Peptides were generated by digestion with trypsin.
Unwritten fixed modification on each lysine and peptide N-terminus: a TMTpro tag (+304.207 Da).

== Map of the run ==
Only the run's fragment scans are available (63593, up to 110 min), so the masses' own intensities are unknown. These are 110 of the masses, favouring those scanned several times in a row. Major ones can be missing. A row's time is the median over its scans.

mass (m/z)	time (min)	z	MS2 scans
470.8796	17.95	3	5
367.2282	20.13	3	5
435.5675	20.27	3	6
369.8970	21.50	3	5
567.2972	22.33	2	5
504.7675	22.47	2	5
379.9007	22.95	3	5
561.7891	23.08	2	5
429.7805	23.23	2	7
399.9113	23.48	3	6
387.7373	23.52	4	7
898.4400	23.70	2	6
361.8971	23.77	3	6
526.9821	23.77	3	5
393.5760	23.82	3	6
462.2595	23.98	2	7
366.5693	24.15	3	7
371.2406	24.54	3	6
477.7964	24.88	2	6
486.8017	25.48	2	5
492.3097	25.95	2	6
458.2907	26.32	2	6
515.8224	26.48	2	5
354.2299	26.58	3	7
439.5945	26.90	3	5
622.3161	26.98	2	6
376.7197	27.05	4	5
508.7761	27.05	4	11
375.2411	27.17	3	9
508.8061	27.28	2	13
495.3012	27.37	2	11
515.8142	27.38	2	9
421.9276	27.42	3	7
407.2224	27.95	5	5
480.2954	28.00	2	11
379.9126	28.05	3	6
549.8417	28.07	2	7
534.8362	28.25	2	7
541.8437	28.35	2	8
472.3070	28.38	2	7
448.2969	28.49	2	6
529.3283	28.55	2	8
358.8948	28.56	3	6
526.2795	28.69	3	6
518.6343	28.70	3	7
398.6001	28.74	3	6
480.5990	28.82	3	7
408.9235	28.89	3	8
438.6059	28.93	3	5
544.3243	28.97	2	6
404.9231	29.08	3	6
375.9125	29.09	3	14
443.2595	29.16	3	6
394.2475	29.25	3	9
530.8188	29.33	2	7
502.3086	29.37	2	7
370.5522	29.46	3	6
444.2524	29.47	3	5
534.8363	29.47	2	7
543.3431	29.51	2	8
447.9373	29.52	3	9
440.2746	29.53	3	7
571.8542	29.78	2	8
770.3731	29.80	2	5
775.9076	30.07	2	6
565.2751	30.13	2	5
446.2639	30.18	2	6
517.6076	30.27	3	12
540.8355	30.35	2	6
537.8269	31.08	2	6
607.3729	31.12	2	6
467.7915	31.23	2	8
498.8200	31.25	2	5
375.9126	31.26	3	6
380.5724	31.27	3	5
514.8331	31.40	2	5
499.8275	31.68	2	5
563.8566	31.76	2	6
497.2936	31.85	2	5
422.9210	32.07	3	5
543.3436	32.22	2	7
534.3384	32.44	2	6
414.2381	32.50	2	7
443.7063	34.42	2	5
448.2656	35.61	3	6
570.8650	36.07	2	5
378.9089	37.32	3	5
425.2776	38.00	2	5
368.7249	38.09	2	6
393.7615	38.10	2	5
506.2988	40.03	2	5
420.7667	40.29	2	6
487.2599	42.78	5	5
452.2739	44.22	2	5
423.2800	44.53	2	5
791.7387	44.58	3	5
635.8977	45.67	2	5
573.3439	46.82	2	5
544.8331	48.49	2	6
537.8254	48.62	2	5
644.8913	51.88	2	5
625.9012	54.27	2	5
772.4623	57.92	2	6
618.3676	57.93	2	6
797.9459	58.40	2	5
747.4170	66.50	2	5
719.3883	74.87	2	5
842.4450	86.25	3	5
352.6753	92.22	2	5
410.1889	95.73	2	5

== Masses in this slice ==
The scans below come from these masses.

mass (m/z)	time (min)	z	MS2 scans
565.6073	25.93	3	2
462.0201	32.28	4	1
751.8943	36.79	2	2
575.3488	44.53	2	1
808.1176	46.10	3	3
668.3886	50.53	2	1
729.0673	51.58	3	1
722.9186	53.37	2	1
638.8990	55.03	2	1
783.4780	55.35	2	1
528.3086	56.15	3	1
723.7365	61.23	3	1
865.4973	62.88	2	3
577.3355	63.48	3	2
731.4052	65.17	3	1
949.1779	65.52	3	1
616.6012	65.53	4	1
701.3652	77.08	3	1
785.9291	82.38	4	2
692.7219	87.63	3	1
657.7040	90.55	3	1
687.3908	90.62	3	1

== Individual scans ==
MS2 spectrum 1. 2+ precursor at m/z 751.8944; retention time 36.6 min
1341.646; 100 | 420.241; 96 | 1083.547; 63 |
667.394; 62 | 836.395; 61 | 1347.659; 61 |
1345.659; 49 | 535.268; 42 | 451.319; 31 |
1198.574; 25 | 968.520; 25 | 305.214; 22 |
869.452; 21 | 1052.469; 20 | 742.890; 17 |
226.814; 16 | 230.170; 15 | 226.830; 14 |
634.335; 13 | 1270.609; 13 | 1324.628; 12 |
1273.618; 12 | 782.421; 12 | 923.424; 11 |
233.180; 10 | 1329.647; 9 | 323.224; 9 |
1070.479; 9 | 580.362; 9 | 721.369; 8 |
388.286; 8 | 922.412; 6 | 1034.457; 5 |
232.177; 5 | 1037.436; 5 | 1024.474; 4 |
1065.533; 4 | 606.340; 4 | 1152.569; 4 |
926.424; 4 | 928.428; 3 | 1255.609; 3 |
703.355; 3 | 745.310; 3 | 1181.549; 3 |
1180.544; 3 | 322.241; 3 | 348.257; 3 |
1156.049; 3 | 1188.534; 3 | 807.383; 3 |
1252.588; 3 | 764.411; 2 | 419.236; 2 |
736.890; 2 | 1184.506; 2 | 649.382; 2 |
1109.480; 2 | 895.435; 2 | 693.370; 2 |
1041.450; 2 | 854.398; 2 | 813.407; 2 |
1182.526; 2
Possible identities:
  N[Deamidated]DVSDSEK (prob. 99%)
Assigned peaks: 420.24 (b1), 1083.55 (y7), 667.39 (y3), 836.40 (b5), 535.27 (b2), 451.32 (y1), 968.52 (y6), 305.21 (intact tag), 869.45 (y5), 1052.47 (b7), 742.89 (parent-18^2), 634.34 (b3), 782.42 (y4), 923.42 (b6), 580.36 (y2), 721.37 (b4), 1034.46 (b7-18), 1024.47 (a7), 1065.53 (y7-18), 606.34 (a3), 703.36 (b4-18), 764.41 (y4-18), 649.38 (y3-18), 895.44 (a6), 693.37 (a4)

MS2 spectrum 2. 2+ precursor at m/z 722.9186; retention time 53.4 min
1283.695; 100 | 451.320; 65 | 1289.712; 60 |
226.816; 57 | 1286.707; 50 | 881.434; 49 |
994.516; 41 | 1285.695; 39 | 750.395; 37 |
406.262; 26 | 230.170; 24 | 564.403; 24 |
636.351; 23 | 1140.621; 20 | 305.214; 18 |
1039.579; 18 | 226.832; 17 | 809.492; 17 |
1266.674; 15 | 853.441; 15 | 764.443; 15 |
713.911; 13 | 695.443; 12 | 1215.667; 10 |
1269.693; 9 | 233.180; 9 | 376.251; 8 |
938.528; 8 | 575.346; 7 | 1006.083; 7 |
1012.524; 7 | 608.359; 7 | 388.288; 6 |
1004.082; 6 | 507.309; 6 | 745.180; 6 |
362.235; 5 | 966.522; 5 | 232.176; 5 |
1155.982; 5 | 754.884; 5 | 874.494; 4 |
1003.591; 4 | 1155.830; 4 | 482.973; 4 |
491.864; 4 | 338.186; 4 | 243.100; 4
Possible identities:
  TTENMLK (prob. 99%)
Assigned peaks: 451.32 (y1), 881.43 (b5), 994.52 (b6), 750.40 (b4), 406.26 (b1), 564.40 (y2), 636.35 (b3), 305.21 (intact tag), 1039.58 (y6), 809.49 (y4), 853.44 (a5), 713.91 (parent-18^2), 695.44 (y3), 938.53 (y5), 608.36 (a3), 507.31 (b2), 966.52 (a6)

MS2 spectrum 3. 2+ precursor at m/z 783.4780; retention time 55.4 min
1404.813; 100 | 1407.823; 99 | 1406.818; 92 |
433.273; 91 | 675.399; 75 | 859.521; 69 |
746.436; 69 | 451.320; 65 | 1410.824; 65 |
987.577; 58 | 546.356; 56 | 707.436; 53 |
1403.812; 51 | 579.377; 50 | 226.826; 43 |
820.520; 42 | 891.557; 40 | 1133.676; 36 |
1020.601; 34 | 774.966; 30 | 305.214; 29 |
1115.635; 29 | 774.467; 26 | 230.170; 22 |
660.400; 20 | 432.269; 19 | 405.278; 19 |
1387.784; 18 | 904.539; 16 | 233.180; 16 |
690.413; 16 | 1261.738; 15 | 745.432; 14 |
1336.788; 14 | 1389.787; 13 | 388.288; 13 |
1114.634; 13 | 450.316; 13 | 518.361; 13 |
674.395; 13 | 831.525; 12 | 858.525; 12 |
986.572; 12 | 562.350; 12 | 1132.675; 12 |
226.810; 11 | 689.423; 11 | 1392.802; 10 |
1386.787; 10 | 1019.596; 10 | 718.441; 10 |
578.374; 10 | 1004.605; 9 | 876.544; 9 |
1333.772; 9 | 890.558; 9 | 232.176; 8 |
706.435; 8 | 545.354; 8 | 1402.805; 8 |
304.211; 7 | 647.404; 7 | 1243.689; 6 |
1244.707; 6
Possible identities:
  QIEALQQK (prob. 99%)
Assigned peaks: 433.27 (b1), 675.40 (b3), 859.52 (b5), 746.44 (b4), 451.32 (y1), 987.58 (b6), 546.36 (b2), 707.44 (y3), 579.38 (y2), 820.52 (y4), 891.56 (y5), 1133.68 (y7), 1020.60 (y6), 774.97 (parent-17^2), 305.21 (intact tag), 1115.64 (b7), 774.47 (parent-18^2), 405.28 (a1), 690.41 (y3-17), 518.36 (a2), 831.53 (a5), 562.35 (y2-17), 689.42 (y3-18), 718.44 (a4), 647.40 (a3)

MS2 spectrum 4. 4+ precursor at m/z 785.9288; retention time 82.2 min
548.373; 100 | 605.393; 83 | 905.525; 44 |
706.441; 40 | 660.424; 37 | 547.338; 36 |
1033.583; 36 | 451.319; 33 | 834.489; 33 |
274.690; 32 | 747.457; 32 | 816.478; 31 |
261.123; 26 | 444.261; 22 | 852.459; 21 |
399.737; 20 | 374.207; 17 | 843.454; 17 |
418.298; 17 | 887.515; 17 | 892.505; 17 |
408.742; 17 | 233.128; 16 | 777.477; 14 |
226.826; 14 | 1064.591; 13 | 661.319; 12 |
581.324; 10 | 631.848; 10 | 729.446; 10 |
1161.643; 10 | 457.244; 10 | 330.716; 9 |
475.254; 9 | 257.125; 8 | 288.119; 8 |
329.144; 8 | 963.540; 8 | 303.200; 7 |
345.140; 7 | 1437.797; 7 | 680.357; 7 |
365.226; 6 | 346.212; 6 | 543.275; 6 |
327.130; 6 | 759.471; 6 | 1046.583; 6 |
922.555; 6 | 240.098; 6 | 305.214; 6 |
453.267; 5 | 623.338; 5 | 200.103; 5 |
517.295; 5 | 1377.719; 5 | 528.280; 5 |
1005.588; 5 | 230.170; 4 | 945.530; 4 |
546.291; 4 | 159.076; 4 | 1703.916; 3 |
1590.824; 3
Possible identities:
  IELSSAQQTDVNLPYITADATGPK (prob. 99%)
Assigned peaks: 548.37 (y2), 605.39 (y3), 905.53 (b6), 706.44 (y4), 660.42 (b3), 547.34 (b2), 1033.58 (b7), 451.32 (y1), 834.49 (b5), 274.69 (y2^2), 747.46 (b4), 816.48 (b5-18), 261.12 (PY internal), 374.21 (LPY internal), 418.30 (b1), 887.52 (b6-18), 892.51 (y6), 233.13 (PY-28 internal), 777.48 (y5), 1064.59 (y8), 661.32 (PYITAD internal), 729.45 (b4-18), 1161.64 (b8), 475.25 (PYIT internal), 257.13 (QQ internal), 288.12 (TAD internal), 329.14 (DVN internal), 963.54 (y7), 303.20 (y3^2), 345.14 (QTD internal), 1437.80 (y11), 327.13 (QTD-18 internal), 759.47 (y5-18), 1046.58 (y8-18), 305.21 (intact tag), 200.10 (AQ internal), 1377.72 (b10), 1005.59 (a7), 945.53 (y7-18), 546.29 (PYITA internal), 159.08 (SA internal), 1703.92 (b13), 1590.82 (b12)

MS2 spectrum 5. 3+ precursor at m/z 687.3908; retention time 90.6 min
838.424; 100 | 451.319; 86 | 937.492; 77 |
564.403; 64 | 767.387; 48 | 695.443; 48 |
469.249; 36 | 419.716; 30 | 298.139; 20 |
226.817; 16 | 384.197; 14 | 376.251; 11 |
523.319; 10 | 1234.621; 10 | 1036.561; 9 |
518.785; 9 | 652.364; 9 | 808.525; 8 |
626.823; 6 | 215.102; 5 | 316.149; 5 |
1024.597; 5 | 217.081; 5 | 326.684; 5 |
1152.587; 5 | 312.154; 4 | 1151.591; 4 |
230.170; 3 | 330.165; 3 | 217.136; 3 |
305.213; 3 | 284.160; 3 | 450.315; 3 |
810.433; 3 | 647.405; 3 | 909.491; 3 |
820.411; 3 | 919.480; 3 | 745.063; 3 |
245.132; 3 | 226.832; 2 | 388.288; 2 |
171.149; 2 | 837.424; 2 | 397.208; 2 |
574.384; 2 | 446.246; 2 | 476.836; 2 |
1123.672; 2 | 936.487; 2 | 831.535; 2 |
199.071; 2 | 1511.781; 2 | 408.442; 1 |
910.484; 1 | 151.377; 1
Possible identities:
  AFEDAVVDTLMIK (prob. 99%)
Assigned peaks: 838.42 (b5), 451.32 (y1), 937.49 (b6), 564.40 (y2), 767.39 (b4), 695.44 (y3), 298.14 (VDT-18 internal), 376.25 (b1), 523.32 (b2), 1234.62 (b9-18), 1036.56 (b7), 652.36 (b3), 808.53 (y4), 215.10 (VD internal), 316.15 (VDT internal), 1024.60 (y6), 217.08 (DT internal), 1152.59 (b8 iso1), 312.15 (DTL-18 internal), 1151.59 (b8), 330.17 (DTL internal), 217.14 (LM-28 internal), 305.21 (intact tag), 810.43 (a5), 820.41 (b5-18), 919.48 (b6-18), 245.13 (LM internal), 1123.67 (y7), 199.07 (DT-18 internal)

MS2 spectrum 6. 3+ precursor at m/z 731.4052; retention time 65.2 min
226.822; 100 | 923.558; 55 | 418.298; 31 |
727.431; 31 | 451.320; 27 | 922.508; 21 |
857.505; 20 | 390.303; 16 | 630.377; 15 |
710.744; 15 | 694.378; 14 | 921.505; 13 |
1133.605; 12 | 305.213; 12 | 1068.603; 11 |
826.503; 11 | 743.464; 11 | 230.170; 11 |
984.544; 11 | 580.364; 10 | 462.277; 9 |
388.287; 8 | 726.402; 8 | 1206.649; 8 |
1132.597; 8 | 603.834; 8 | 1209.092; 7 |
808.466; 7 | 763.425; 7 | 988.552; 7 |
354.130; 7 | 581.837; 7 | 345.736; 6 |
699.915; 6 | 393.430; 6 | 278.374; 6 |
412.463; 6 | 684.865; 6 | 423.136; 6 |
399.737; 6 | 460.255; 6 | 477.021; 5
Possible identities:
  IM[Oxidation]EINPNHPVFEK (prob. 99%)
Assigned peaks: 923.56 (y5), 418.30 (b1), 727.43 (y3), 451.32 (y1), 857.51 (b5-64), 390.30 (a1), 630.38 (b3-64), 694.38 (b3), 921.51 (b5), 305.21 (intact tag), 1068.60 (b7-64), 826.50 (y4), 743.46 (b4-64), 580.36 (y2), 462.28 (y5^2), 1132.60 (b7), 684.87 (y9-17^2)

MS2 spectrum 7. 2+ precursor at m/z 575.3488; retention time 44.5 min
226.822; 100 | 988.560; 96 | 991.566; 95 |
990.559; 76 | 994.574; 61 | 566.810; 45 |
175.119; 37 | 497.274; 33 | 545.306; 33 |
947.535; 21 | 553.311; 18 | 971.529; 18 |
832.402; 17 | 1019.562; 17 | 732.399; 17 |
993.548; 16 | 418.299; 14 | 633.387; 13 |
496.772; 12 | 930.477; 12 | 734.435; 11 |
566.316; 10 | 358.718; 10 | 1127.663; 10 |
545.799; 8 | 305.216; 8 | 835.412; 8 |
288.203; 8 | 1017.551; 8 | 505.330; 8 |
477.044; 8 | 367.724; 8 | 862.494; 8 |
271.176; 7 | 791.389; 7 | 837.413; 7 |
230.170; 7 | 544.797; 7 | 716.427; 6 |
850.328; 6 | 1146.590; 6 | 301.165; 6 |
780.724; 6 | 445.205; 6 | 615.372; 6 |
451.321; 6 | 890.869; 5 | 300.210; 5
Possible identities:
  LSQTQLR (prob. 90%)
Assigned peaks: 175.12 (y1), 732.40 (y6), 418.30 (b1), 633.39 (b3), 734.44 (b4), 305.22 (intact tag), 288.20 (y2), 505.33 (b2), 862.49 (b5), 271.18 (y2-17), 716.43 (b4-18), 615.37 (b3-18)

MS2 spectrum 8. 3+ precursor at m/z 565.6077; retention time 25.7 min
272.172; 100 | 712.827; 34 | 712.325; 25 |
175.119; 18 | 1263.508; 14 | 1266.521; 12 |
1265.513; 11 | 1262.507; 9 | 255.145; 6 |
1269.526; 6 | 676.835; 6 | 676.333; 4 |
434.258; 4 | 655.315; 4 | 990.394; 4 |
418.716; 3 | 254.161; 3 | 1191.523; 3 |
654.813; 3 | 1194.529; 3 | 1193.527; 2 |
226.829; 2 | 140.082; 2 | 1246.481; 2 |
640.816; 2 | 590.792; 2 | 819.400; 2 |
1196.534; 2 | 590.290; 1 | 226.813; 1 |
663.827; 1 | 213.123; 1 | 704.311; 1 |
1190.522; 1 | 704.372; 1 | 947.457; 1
Possible identities:
  EMRDQSQEDPR (prob. 99%)
Assigned peaks: 272.17 (y2), 712.83 (b9^2 iso1), 712.33 (b9^2), 175.12 (y1), 255.15 (y2-17), 434.26 (b1), 655.32 (b8^2 iso1), 418.72 (b4^2), 254.16 (y2-18), 654.81 (b8^2), 590.79 (b7^2 iso1), 819.40 (b4-17), 590.29 (b7^2), 704.37 (b3-17), 947.46 (b5-17)

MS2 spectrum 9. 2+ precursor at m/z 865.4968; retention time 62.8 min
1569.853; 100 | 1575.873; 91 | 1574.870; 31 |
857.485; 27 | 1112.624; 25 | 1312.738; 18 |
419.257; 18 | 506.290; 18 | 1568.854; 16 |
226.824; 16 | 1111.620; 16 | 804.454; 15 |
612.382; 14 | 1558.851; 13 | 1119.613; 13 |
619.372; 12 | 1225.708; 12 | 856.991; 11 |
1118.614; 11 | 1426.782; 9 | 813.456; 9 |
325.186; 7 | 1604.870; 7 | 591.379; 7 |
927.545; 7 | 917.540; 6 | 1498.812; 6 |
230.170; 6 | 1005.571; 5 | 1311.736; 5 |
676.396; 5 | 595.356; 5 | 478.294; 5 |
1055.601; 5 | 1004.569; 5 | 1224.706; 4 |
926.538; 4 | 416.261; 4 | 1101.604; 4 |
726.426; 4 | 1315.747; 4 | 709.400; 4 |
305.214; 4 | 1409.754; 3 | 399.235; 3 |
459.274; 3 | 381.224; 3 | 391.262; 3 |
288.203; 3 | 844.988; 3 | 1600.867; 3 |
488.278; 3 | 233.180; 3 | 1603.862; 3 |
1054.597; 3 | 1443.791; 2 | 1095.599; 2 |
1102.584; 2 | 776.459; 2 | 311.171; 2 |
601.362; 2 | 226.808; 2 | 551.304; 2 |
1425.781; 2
Possible identities:
  NSIGQLSNPVQIR (prob. 99%)
Assigned peaks: 419.26 (b1), 506.29 (b2), 1111.62 (y10), 804.45 (b5), 612.38 (y5), 1119.61 (b8 iso1), 619.37 (b3), 856.99 (parent-17^2), 1118.61 (b8), 813.46 (y7), 325.19 (PVQ internal), 591.38 (a3), 917.54 (b6), 1005.57 (b7 iso1), 1311.74 (y12), 676.40 (b4), 595.36 (y5-17), 478.29 (a2), 1004.57 (b7), 1224.71 (y11), 926.54 (y8), 416.26 (y3), 726.43 (y6), 709.40 (y6-17), 305.21 (intact tag), 399.24 (y3-17), 391.26 (a1), 288.20 (y2), 488.28 (b2-18), 1054.60 (y9), 776.46 (a5), 311.17 (NPV internal), 601.36 (b3-18)

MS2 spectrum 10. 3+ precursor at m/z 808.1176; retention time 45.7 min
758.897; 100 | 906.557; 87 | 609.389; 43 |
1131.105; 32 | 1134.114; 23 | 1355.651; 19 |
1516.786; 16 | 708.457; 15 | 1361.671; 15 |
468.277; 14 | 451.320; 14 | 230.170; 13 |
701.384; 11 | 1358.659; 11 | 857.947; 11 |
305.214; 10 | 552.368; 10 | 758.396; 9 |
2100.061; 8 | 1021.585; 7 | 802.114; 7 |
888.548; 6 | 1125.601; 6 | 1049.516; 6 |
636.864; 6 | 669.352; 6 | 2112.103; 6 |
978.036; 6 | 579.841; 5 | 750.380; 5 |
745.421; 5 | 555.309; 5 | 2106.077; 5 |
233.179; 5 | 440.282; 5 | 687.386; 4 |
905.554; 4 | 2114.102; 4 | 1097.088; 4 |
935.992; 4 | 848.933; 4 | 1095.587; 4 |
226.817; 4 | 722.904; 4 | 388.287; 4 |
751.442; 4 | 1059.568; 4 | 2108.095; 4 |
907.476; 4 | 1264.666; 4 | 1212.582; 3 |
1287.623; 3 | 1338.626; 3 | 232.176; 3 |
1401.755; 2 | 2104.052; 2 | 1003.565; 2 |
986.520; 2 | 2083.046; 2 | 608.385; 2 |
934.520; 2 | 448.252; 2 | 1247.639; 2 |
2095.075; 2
Possible identities:
  YSNGKNEDPTVGTK (prob. 99%)
Assigned peaks: 758.90 (b8^2), 906.56 (y6), 609.39 (y3), 1516.79 (b8), 708.46 (y4), 468.28 (b1), 451.32 (y1), 701.38 (b7^2), 857.95 (b10^2), 305.21 (intact tag), 552.37 (y2), 1021.59 (y7), 802.11 (parent-18^3), 888.55 (y6-18), 636.86 (b6^2), 669.35 (b3), 978.04 (y13^2), 579.84 (b5^2), 750.38 (b8-17^2), 555.31 (b2), 440.28 (a1), 935.99 (b12^2), 907.48 (b11^2), 1264.67 (y9), 1401.76 (b7), 1003.57 (y7-18), 986.52 (b13^2), 934.52 (y12^2), 1247.64 (y9-17)

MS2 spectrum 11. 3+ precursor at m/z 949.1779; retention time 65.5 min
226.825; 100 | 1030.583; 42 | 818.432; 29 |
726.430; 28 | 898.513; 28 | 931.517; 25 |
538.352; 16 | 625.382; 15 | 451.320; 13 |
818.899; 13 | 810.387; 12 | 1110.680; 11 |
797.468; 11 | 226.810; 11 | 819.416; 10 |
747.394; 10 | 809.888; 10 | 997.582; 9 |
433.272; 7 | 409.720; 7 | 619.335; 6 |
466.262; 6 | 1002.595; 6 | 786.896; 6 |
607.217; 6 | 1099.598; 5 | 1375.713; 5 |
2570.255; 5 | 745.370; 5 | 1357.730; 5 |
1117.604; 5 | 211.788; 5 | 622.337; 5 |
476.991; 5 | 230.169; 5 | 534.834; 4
Possible identities:
  QADGAALVSSGNNM[Oxidation]VLVTATSSK (prob. 99%)
Assigned peaks: 1030.58 (b8), 818.43 (b6), 726.43 (y4), 898.51 (y6), 931.52 (b7), 538.35 (y2), 625.38 (y3), 451.32 (y1), 797.47 (y5), 747.39 (b5), 997.58 (y7), 433.27 (b1), 619.34 (b3), 1002.60 (a8), 1099.60 (b9-18), 1375.71 (b12)

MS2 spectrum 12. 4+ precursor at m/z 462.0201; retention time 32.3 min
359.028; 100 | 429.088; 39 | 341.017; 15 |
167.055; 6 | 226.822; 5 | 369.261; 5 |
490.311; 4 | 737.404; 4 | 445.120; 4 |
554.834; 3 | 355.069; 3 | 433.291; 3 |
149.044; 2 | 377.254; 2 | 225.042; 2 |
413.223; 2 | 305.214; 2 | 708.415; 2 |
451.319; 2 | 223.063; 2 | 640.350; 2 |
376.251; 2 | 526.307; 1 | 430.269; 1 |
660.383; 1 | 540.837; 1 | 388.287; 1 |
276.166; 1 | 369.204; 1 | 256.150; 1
Possible identities:
  KQNEPNIHTR (prob. 90%)
Assigned peaks: 369.26 (b1^2), 490.31 (b3^2), 737.40 (y6), 554.83 (b4^2), 433.29 (b2^2), 413.22 (y3), 305.21 (intact tag), 708.42 (b7-17^2), 640.35 (y5), 526.31 (y4), 660.38 (b6^2), 276.17 (y2), 369.20 (y6^2)

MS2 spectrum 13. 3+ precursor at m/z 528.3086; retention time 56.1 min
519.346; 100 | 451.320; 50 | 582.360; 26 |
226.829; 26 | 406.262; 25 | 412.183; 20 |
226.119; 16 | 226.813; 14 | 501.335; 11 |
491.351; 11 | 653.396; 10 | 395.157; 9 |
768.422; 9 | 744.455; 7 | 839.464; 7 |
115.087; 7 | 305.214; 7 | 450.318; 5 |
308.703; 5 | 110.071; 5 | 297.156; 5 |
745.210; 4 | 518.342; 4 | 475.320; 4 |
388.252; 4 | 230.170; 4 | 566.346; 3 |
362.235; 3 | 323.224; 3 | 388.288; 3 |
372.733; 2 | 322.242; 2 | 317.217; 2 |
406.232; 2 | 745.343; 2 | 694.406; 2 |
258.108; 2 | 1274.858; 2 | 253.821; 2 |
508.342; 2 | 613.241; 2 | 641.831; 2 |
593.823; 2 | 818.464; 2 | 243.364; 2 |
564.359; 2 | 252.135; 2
Possible identities:
  TIPQADAMK (prob. 99%)
Assigned peaks: 519.35 (b2), 451.32 (y1), 582.36 (y2), 406.26 (b1), 412.18 (PQAD internal), 226.12 (PQ internal), 501.34 (b2-18), 491.35 (a2), 653.40 (y3), 768.42 (y4), 744.46 (b4), 839.46 (y5), 305.21 (intact tag), 297.16 (PQA internal), 258.11 (ADA internal)

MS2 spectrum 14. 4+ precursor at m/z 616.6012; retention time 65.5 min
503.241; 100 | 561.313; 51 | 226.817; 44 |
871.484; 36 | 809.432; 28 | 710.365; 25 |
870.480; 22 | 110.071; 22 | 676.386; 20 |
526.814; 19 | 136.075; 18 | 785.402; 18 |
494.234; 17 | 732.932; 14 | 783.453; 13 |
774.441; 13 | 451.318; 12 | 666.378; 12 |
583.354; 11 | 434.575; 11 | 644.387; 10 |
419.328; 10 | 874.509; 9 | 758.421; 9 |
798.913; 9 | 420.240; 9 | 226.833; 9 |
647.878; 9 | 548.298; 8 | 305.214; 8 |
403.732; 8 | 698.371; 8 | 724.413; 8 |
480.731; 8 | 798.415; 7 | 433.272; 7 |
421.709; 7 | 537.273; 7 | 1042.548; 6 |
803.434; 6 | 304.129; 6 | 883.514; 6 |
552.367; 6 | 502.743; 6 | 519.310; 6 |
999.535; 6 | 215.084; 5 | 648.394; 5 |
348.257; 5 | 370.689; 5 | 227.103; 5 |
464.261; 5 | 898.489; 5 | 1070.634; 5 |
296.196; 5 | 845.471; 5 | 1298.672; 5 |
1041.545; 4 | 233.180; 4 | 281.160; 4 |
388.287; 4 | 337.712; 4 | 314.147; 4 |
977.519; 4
Possible identities:
  EGEKIEGLTLSHPAFAR (prob. 99%)
Assigned peaks: 561.31 (y5), 110.07 (Imm-H), 676.39 (b7^2), 526.81 (b4^2), 785.40 (y7), 732.93 (b8^2), 783.45 (b9^2), 774.44 (b9-18^2), 583.35 (b5^2), 874.51 (b11-18^2), 647.88 (b6^2), 548.30 (y10-17^2), 305.21 (intact tag), 698.37 (y6), 724.41 (b8-17^2), 883.51 (b11^2), 999.54 (y9), 464.26 (y4), 898.49 (y8), 1298.67 (y12), 281.16 (y5^2)

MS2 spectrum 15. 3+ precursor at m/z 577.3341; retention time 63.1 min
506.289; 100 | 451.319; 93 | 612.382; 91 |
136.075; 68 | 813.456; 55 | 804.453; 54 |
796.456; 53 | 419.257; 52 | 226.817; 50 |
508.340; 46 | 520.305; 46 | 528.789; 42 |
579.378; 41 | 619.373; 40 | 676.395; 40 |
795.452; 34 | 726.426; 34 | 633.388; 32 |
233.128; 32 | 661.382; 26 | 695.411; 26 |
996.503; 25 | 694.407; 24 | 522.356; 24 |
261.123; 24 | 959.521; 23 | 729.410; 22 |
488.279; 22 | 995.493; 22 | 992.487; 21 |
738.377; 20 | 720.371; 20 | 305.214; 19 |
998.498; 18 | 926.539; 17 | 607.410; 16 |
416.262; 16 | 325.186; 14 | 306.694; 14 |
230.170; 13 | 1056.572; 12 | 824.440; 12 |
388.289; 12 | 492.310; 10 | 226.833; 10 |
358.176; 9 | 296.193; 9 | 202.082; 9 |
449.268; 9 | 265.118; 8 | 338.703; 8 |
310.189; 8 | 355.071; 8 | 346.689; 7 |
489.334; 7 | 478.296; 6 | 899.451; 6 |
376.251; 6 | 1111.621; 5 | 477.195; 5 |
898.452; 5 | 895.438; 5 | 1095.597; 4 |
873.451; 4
The same neutral mass as scan 9, at another charge and at about the same time. The peaks in common include that scan's b4, b5, y3, y5, y6, y7, y8 and y10.
Possible identities:
  NSIGQLSNPVQIR (prob. 99%)
Assigned peaks: 506.29 (b2), 612.38 (y5), 813.46 (y7), 804.45 (b5), 419.26 (b1), 619.37 (b3), 676.40 (b4), 795.45 (y7-18), 726.43 (y6), 488.28 (b2-18), 305.21 (intact tag), 926.54 (y8), 416.26 (y3), 325.19 (PVQ internal), 306.69 (y5^2), 478.30 (a2), 1111.62 (y10)

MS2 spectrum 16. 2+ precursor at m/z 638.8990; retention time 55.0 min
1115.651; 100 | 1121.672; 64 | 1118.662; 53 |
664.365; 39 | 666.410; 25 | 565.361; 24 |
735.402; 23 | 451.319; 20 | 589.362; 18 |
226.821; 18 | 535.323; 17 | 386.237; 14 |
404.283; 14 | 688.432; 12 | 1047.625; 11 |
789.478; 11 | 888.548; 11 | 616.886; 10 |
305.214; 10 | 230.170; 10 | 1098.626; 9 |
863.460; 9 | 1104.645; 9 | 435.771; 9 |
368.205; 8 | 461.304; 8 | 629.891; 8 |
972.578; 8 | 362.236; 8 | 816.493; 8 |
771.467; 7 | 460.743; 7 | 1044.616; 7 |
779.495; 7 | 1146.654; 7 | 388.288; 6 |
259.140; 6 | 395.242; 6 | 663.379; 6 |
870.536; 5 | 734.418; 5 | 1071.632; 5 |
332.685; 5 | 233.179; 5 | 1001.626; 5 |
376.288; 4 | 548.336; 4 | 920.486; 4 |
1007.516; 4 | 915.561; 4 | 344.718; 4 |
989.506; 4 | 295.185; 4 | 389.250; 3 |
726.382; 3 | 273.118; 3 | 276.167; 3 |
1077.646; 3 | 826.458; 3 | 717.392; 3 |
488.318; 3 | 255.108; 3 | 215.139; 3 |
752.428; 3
Possible identities:
  GVQVTVITR (prob. 99%)
Assigned peaks: 589.36 (b3), 688.43 (b4), 789.48 (b5), 888.55 (b6), 305.21 (intact tag), 461.30 (b2), 629.89 (parent-18^2), 362.24 (b1), 816.49 (y7), 771.47 (b5-18), 259.14 (y2-17), 870.54 (b6-18), 1001.63 (b7), 915.56 (y8), 344.72 (y6^2), 295.19 (y5^2), 389.25 (y3), 276.17 (y2), 488.32 (y4)

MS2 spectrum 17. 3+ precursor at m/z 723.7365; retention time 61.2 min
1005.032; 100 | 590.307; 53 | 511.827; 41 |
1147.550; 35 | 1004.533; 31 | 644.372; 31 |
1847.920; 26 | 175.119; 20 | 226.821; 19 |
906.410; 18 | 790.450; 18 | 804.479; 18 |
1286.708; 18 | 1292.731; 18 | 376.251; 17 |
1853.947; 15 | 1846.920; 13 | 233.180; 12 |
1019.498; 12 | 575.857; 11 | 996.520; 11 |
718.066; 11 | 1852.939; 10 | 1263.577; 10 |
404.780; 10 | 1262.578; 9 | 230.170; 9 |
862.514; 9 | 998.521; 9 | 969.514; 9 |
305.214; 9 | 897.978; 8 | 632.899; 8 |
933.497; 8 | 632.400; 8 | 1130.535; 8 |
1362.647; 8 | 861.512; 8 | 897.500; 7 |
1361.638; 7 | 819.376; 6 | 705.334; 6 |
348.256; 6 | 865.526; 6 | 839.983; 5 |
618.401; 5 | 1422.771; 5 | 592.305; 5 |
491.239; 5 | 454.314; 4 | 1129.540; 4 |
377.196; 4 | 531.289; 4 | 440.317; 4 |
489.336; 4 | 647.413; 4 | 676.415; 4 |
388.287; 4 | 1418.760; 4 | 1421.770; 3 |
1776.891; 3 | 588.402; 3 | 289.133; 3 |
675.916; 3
Possible identities:
  AKVDQLSNDVNAMR (prob. 99%)
Assigned peaks: 590.31 (y5), 511.83 (b4^2), 1147.55 (y10), 175.12 (y1), 906.41 (y8), 790.45 (b9^2), 376.25 (b1), 1019.50 (y9), 575.86 (b5^2), 718.07 (parent-17^3), 1263.58 (y11 iso1), 404.78 (b2^2), 1262.58 (y11), 305.21 (intact tag), 632.90 (b6^2 iso1), 632.40 (b6^2), 1362.65 (y12 iso1), 1361.64 (y12), 819.38 (y7), 705.33 (y6), 348.26 (a1), 839.98 (b10^2), 491.24 (y4), 454.31 (b3^2), 1129.54 (y10-18), 377.20 (y3), 676.42 (b7^2 iso1), 289.13 (y2-17), 675.92 (b7^2)

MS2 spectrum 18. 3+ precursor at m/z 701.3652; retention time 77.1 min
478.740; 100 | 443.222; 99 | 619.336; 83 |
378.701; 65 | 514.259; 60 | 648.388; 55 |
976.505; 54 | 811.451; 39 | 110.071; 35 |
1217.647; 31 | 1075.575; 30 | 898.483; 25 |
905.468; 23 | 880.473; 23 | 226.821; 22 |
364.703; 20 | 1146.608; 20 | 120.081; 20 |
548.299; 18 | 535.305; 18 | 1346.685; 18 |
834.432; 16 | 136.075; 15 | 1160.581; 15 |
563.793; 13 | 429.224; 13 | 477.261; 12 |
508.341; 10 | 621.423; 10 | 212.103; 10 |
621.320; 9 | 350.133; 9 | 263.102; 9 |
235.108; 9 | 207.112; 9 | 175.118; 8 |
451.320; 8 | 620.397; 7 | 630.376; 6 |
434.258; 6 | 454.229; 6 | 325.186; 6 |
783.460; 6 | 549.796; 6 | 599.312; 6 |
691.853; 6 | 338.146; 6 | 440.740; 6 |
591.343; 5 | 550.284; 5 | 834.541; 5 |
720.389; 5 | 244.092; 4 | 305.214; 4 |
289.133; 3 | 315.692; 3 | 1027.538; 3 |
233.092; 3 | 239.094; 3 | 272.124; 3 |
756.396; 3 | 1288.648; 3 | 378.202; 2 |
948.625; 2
Possible identities:
  GDAAHEAAVAANVAMLMR (prob. 99%)
Assigned peaks: 478.74 (b7^2), 443.22 (b6^2), 619.34 (b4), 378.70 (b5^2), 514.26 (b8^2), 976.51 (y9), 110.07 (Imm-H), 1217.65 (y12), 1075.58 (y10), 905.47 (y8), 1146.61 (y11), 548.30 (b3), 1346.69 (y13), 834.43 (y7), 563.79 (b9^2), 477.26 (b2), 621.32 (y5), 175.12 (y1), 599.31 (b10^2), 691.85 (b12^2), 338.15 (AHE internal), 591.34 (a4), 550.28 (y4), 720.39 (y6), 305.21 (intact tag), 289.13 (y2-17), 272.12 (EAA internal), 756.40 (b5)

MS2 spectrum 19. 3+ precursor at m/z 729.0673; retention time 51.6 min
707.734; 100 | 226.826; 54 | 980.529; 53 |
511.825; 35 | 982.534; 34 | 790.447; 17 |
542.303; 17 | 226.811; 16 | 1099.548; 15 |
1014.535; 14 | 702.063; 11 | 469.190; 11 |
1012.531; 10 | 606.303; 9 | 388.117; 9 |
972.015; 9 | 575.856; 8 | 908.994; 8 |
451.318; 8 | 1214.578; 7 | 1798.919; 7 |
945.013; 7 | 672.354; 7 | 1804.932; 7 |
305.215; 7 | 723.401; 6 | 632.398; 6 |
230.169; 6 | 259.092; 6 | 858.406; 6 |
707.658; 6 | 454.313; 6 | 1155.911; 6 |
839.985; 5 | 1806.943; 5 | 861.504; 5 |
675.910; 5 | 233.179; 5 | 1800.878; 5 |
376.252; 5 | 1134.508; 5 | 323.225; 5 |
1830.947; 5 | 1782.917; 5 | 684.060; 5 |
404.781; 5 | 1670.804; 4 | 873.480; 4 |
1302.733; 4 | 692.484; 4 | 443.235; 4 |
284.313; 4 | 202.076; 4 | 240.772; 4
Against scan 17, the neutral mass is about 15.99 Da heavier. Recurring here: that scan's b2^2, b3^2, b4^2, b5^2, b6^2, b7^2, b9^2 and b10^2. Moved by the same mass: scan 17's y5 to 606.30.
Possible identities:
  AKVDQLSNDVNAM[Oxidation]R (prob. 99%)
Assigned peaks: 707.73 (parent-64^3), 511.83 (b4^2), 790.45 (b9^2), 542.30 (y5-64), 1099.55 (y10-64), 606.30 (y5), 575.86 (b5^2), 1214.58 (y11-64), 305.22 (intact tag), 723.40 (parent-17^3), 632.40 (b6^2), 858.41 (y8-64), 454.31 (b3^2), 839.99 (b10^2), 675.91 (b7^2), 376.25 (b1), 404.78 (b2^2), 443.24 (y4-64)

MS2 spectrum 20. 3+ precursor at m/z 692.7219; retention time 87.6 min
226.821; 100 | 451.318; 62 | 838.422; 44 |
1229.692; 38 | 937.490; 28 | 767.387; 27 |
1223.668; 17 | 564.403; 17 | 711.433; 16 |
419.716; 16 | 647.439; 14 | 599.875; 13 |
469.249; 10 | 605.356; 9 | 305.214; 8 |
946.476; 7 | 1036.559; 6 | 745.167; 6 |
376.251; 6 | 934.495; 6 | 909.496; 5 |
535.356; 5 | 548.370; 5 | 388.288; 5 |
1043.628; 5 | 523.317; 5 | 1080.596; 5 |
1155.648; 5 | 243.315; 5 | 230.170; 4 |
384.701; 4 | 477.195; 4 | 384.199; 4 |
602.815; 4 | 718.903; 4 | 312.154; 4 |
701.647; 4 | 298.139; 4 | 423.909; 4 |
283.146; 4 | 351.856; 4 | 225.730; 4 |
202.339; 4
Relative to scan 5, the neutral mass is about 15.99 Da heavier. The peaks in common include that scan's b1, b2, b4, b5, b6, b7, y1 and y2. Moved by the same mass: scan 5's y3 to 711.43.
Possible identities:
  AFEDAVVDTLM[Oxidation]IK (prob. 99%)
Assigned peaks: 451.32 (y1), 838.42 (b5), 937.49 (b6), 767.39 (b4), 564.40 (y2), 711.43 (y3), 647.44 (y3-64), 305.21 (intact tag), 1036.56 (b7), 376.25 (b1), 909.50 (a6), 523.32 (b2)

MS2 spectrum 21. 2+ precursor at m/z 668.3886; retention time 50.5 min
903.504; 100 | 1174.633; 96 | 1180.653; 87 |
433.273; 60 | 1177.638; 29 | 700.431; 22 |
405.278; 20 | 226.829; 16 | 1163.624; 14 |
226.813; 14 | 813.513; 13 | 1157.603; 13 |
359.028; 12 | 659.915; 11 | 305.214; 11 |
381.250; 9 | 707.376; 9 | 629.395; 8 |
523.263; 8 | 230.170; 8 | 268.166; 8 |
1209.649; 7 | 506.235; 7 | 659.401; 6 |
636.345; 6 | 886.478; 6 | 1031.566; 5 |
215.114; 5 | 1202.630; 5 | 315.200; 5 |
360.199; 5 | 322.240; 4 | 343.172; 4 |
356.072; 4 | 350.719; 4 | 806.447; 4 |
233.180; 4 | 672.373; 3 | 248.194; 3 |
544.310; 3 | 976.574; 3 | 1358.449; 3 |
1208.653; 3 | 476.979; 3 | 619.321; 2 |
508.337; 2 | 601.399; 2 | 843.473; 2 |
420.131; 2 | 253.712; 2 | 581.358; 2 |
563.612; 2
Possible identities:
  QPVAIYGAGR (prob. 99%)
Assigned peaks: 903.50 (y9), 433.27 (b1), 700.43 (b4), 405.28 (a1), 813.51 (b5), 305.21 (intact tag), 381.25 (PVAI internal), 707.38 (y7), 629.40 (b3), 523.26 (y5), 268.17 (PVA internal), 506.24 (y5-17), 636.35 (y6), 886.48 (y9-17), 215.11 (y2-17), 360.20 (y4), 343.17 (y4-17), 806.45 (y8), 544.31 (PVAIY internal), 976.57 (b6), 619.32 (y6-17), 601.40 (a3)

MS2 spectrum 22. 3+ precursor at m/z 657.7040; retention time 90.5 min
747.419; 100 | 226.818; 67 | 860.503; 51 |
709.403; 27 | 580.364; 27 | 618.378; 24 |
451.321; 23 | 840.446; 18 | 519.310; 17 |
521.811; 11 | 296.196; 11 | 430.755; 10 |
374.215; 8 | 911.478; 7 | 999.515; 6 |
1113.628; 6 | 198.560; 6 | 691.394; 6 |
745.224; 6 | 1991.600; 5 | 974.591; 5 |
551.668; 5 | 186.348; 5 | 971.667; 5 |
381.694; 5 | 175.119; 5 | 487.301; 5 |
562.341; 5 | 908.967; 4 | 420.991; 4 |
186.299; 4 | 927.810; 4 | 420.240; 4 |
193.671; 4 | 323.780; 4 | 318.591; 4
Possible identities:
  DVVELISAMEEK (prob. 99%)
Assigned peaks: 747.42 (b4), 860.50 (b5), 709.40 (y3), 580.36 (y2), 618.38 (b3), 451.32 (y1), 840.45 (y4), 519.31 (b2), 911.48 (y5), 691.39 (y3-18), 420.24 (b1)

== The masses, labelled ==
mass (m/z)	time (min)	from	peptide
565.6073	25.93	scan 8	EMRDQSQEDPR
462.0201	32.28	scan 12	KQNEPNIHTR
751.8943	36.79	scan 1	N[Deamidated]DVSDSEK
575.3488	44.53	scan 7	LSQTQLR
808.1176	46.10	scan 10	YSNGKNEDPTVGTK
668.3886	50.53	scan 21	QPVAIYGAGR
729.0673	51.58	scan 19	AKVDQLSNDVNAM[Oxidation]R
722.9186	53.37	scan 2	TTENMLK
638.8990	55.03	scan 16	GVQVTVITR
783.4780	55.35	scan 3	QIEALQQK
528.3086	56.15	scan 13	TIPQADAMK
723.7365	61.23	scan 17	AKVDQLSNDVNAMR
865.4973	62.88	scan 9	NSIGQLSNPVQIR
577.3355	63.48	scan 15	NSIGQLSNPVQIR
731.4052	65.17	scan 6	IM[Oxidation]EINPNHPVFEK
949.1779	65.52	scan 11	QADGAALVSSGNNM[Oxidation]VLVTATSSK
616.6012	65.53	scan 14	EGEKIEGLTLSHPAFAR
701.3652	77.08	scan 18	GDAAHEAAVAANVAMLMR
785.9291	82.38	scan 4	IELSSAQQTDVNLPYITADATGPK
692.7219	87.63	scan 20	AFEDAVVDTLM[Oxidation]IK
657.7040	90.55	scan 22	DVVELISAMEEK
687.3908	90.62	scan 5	AFEDAVVDTLMIK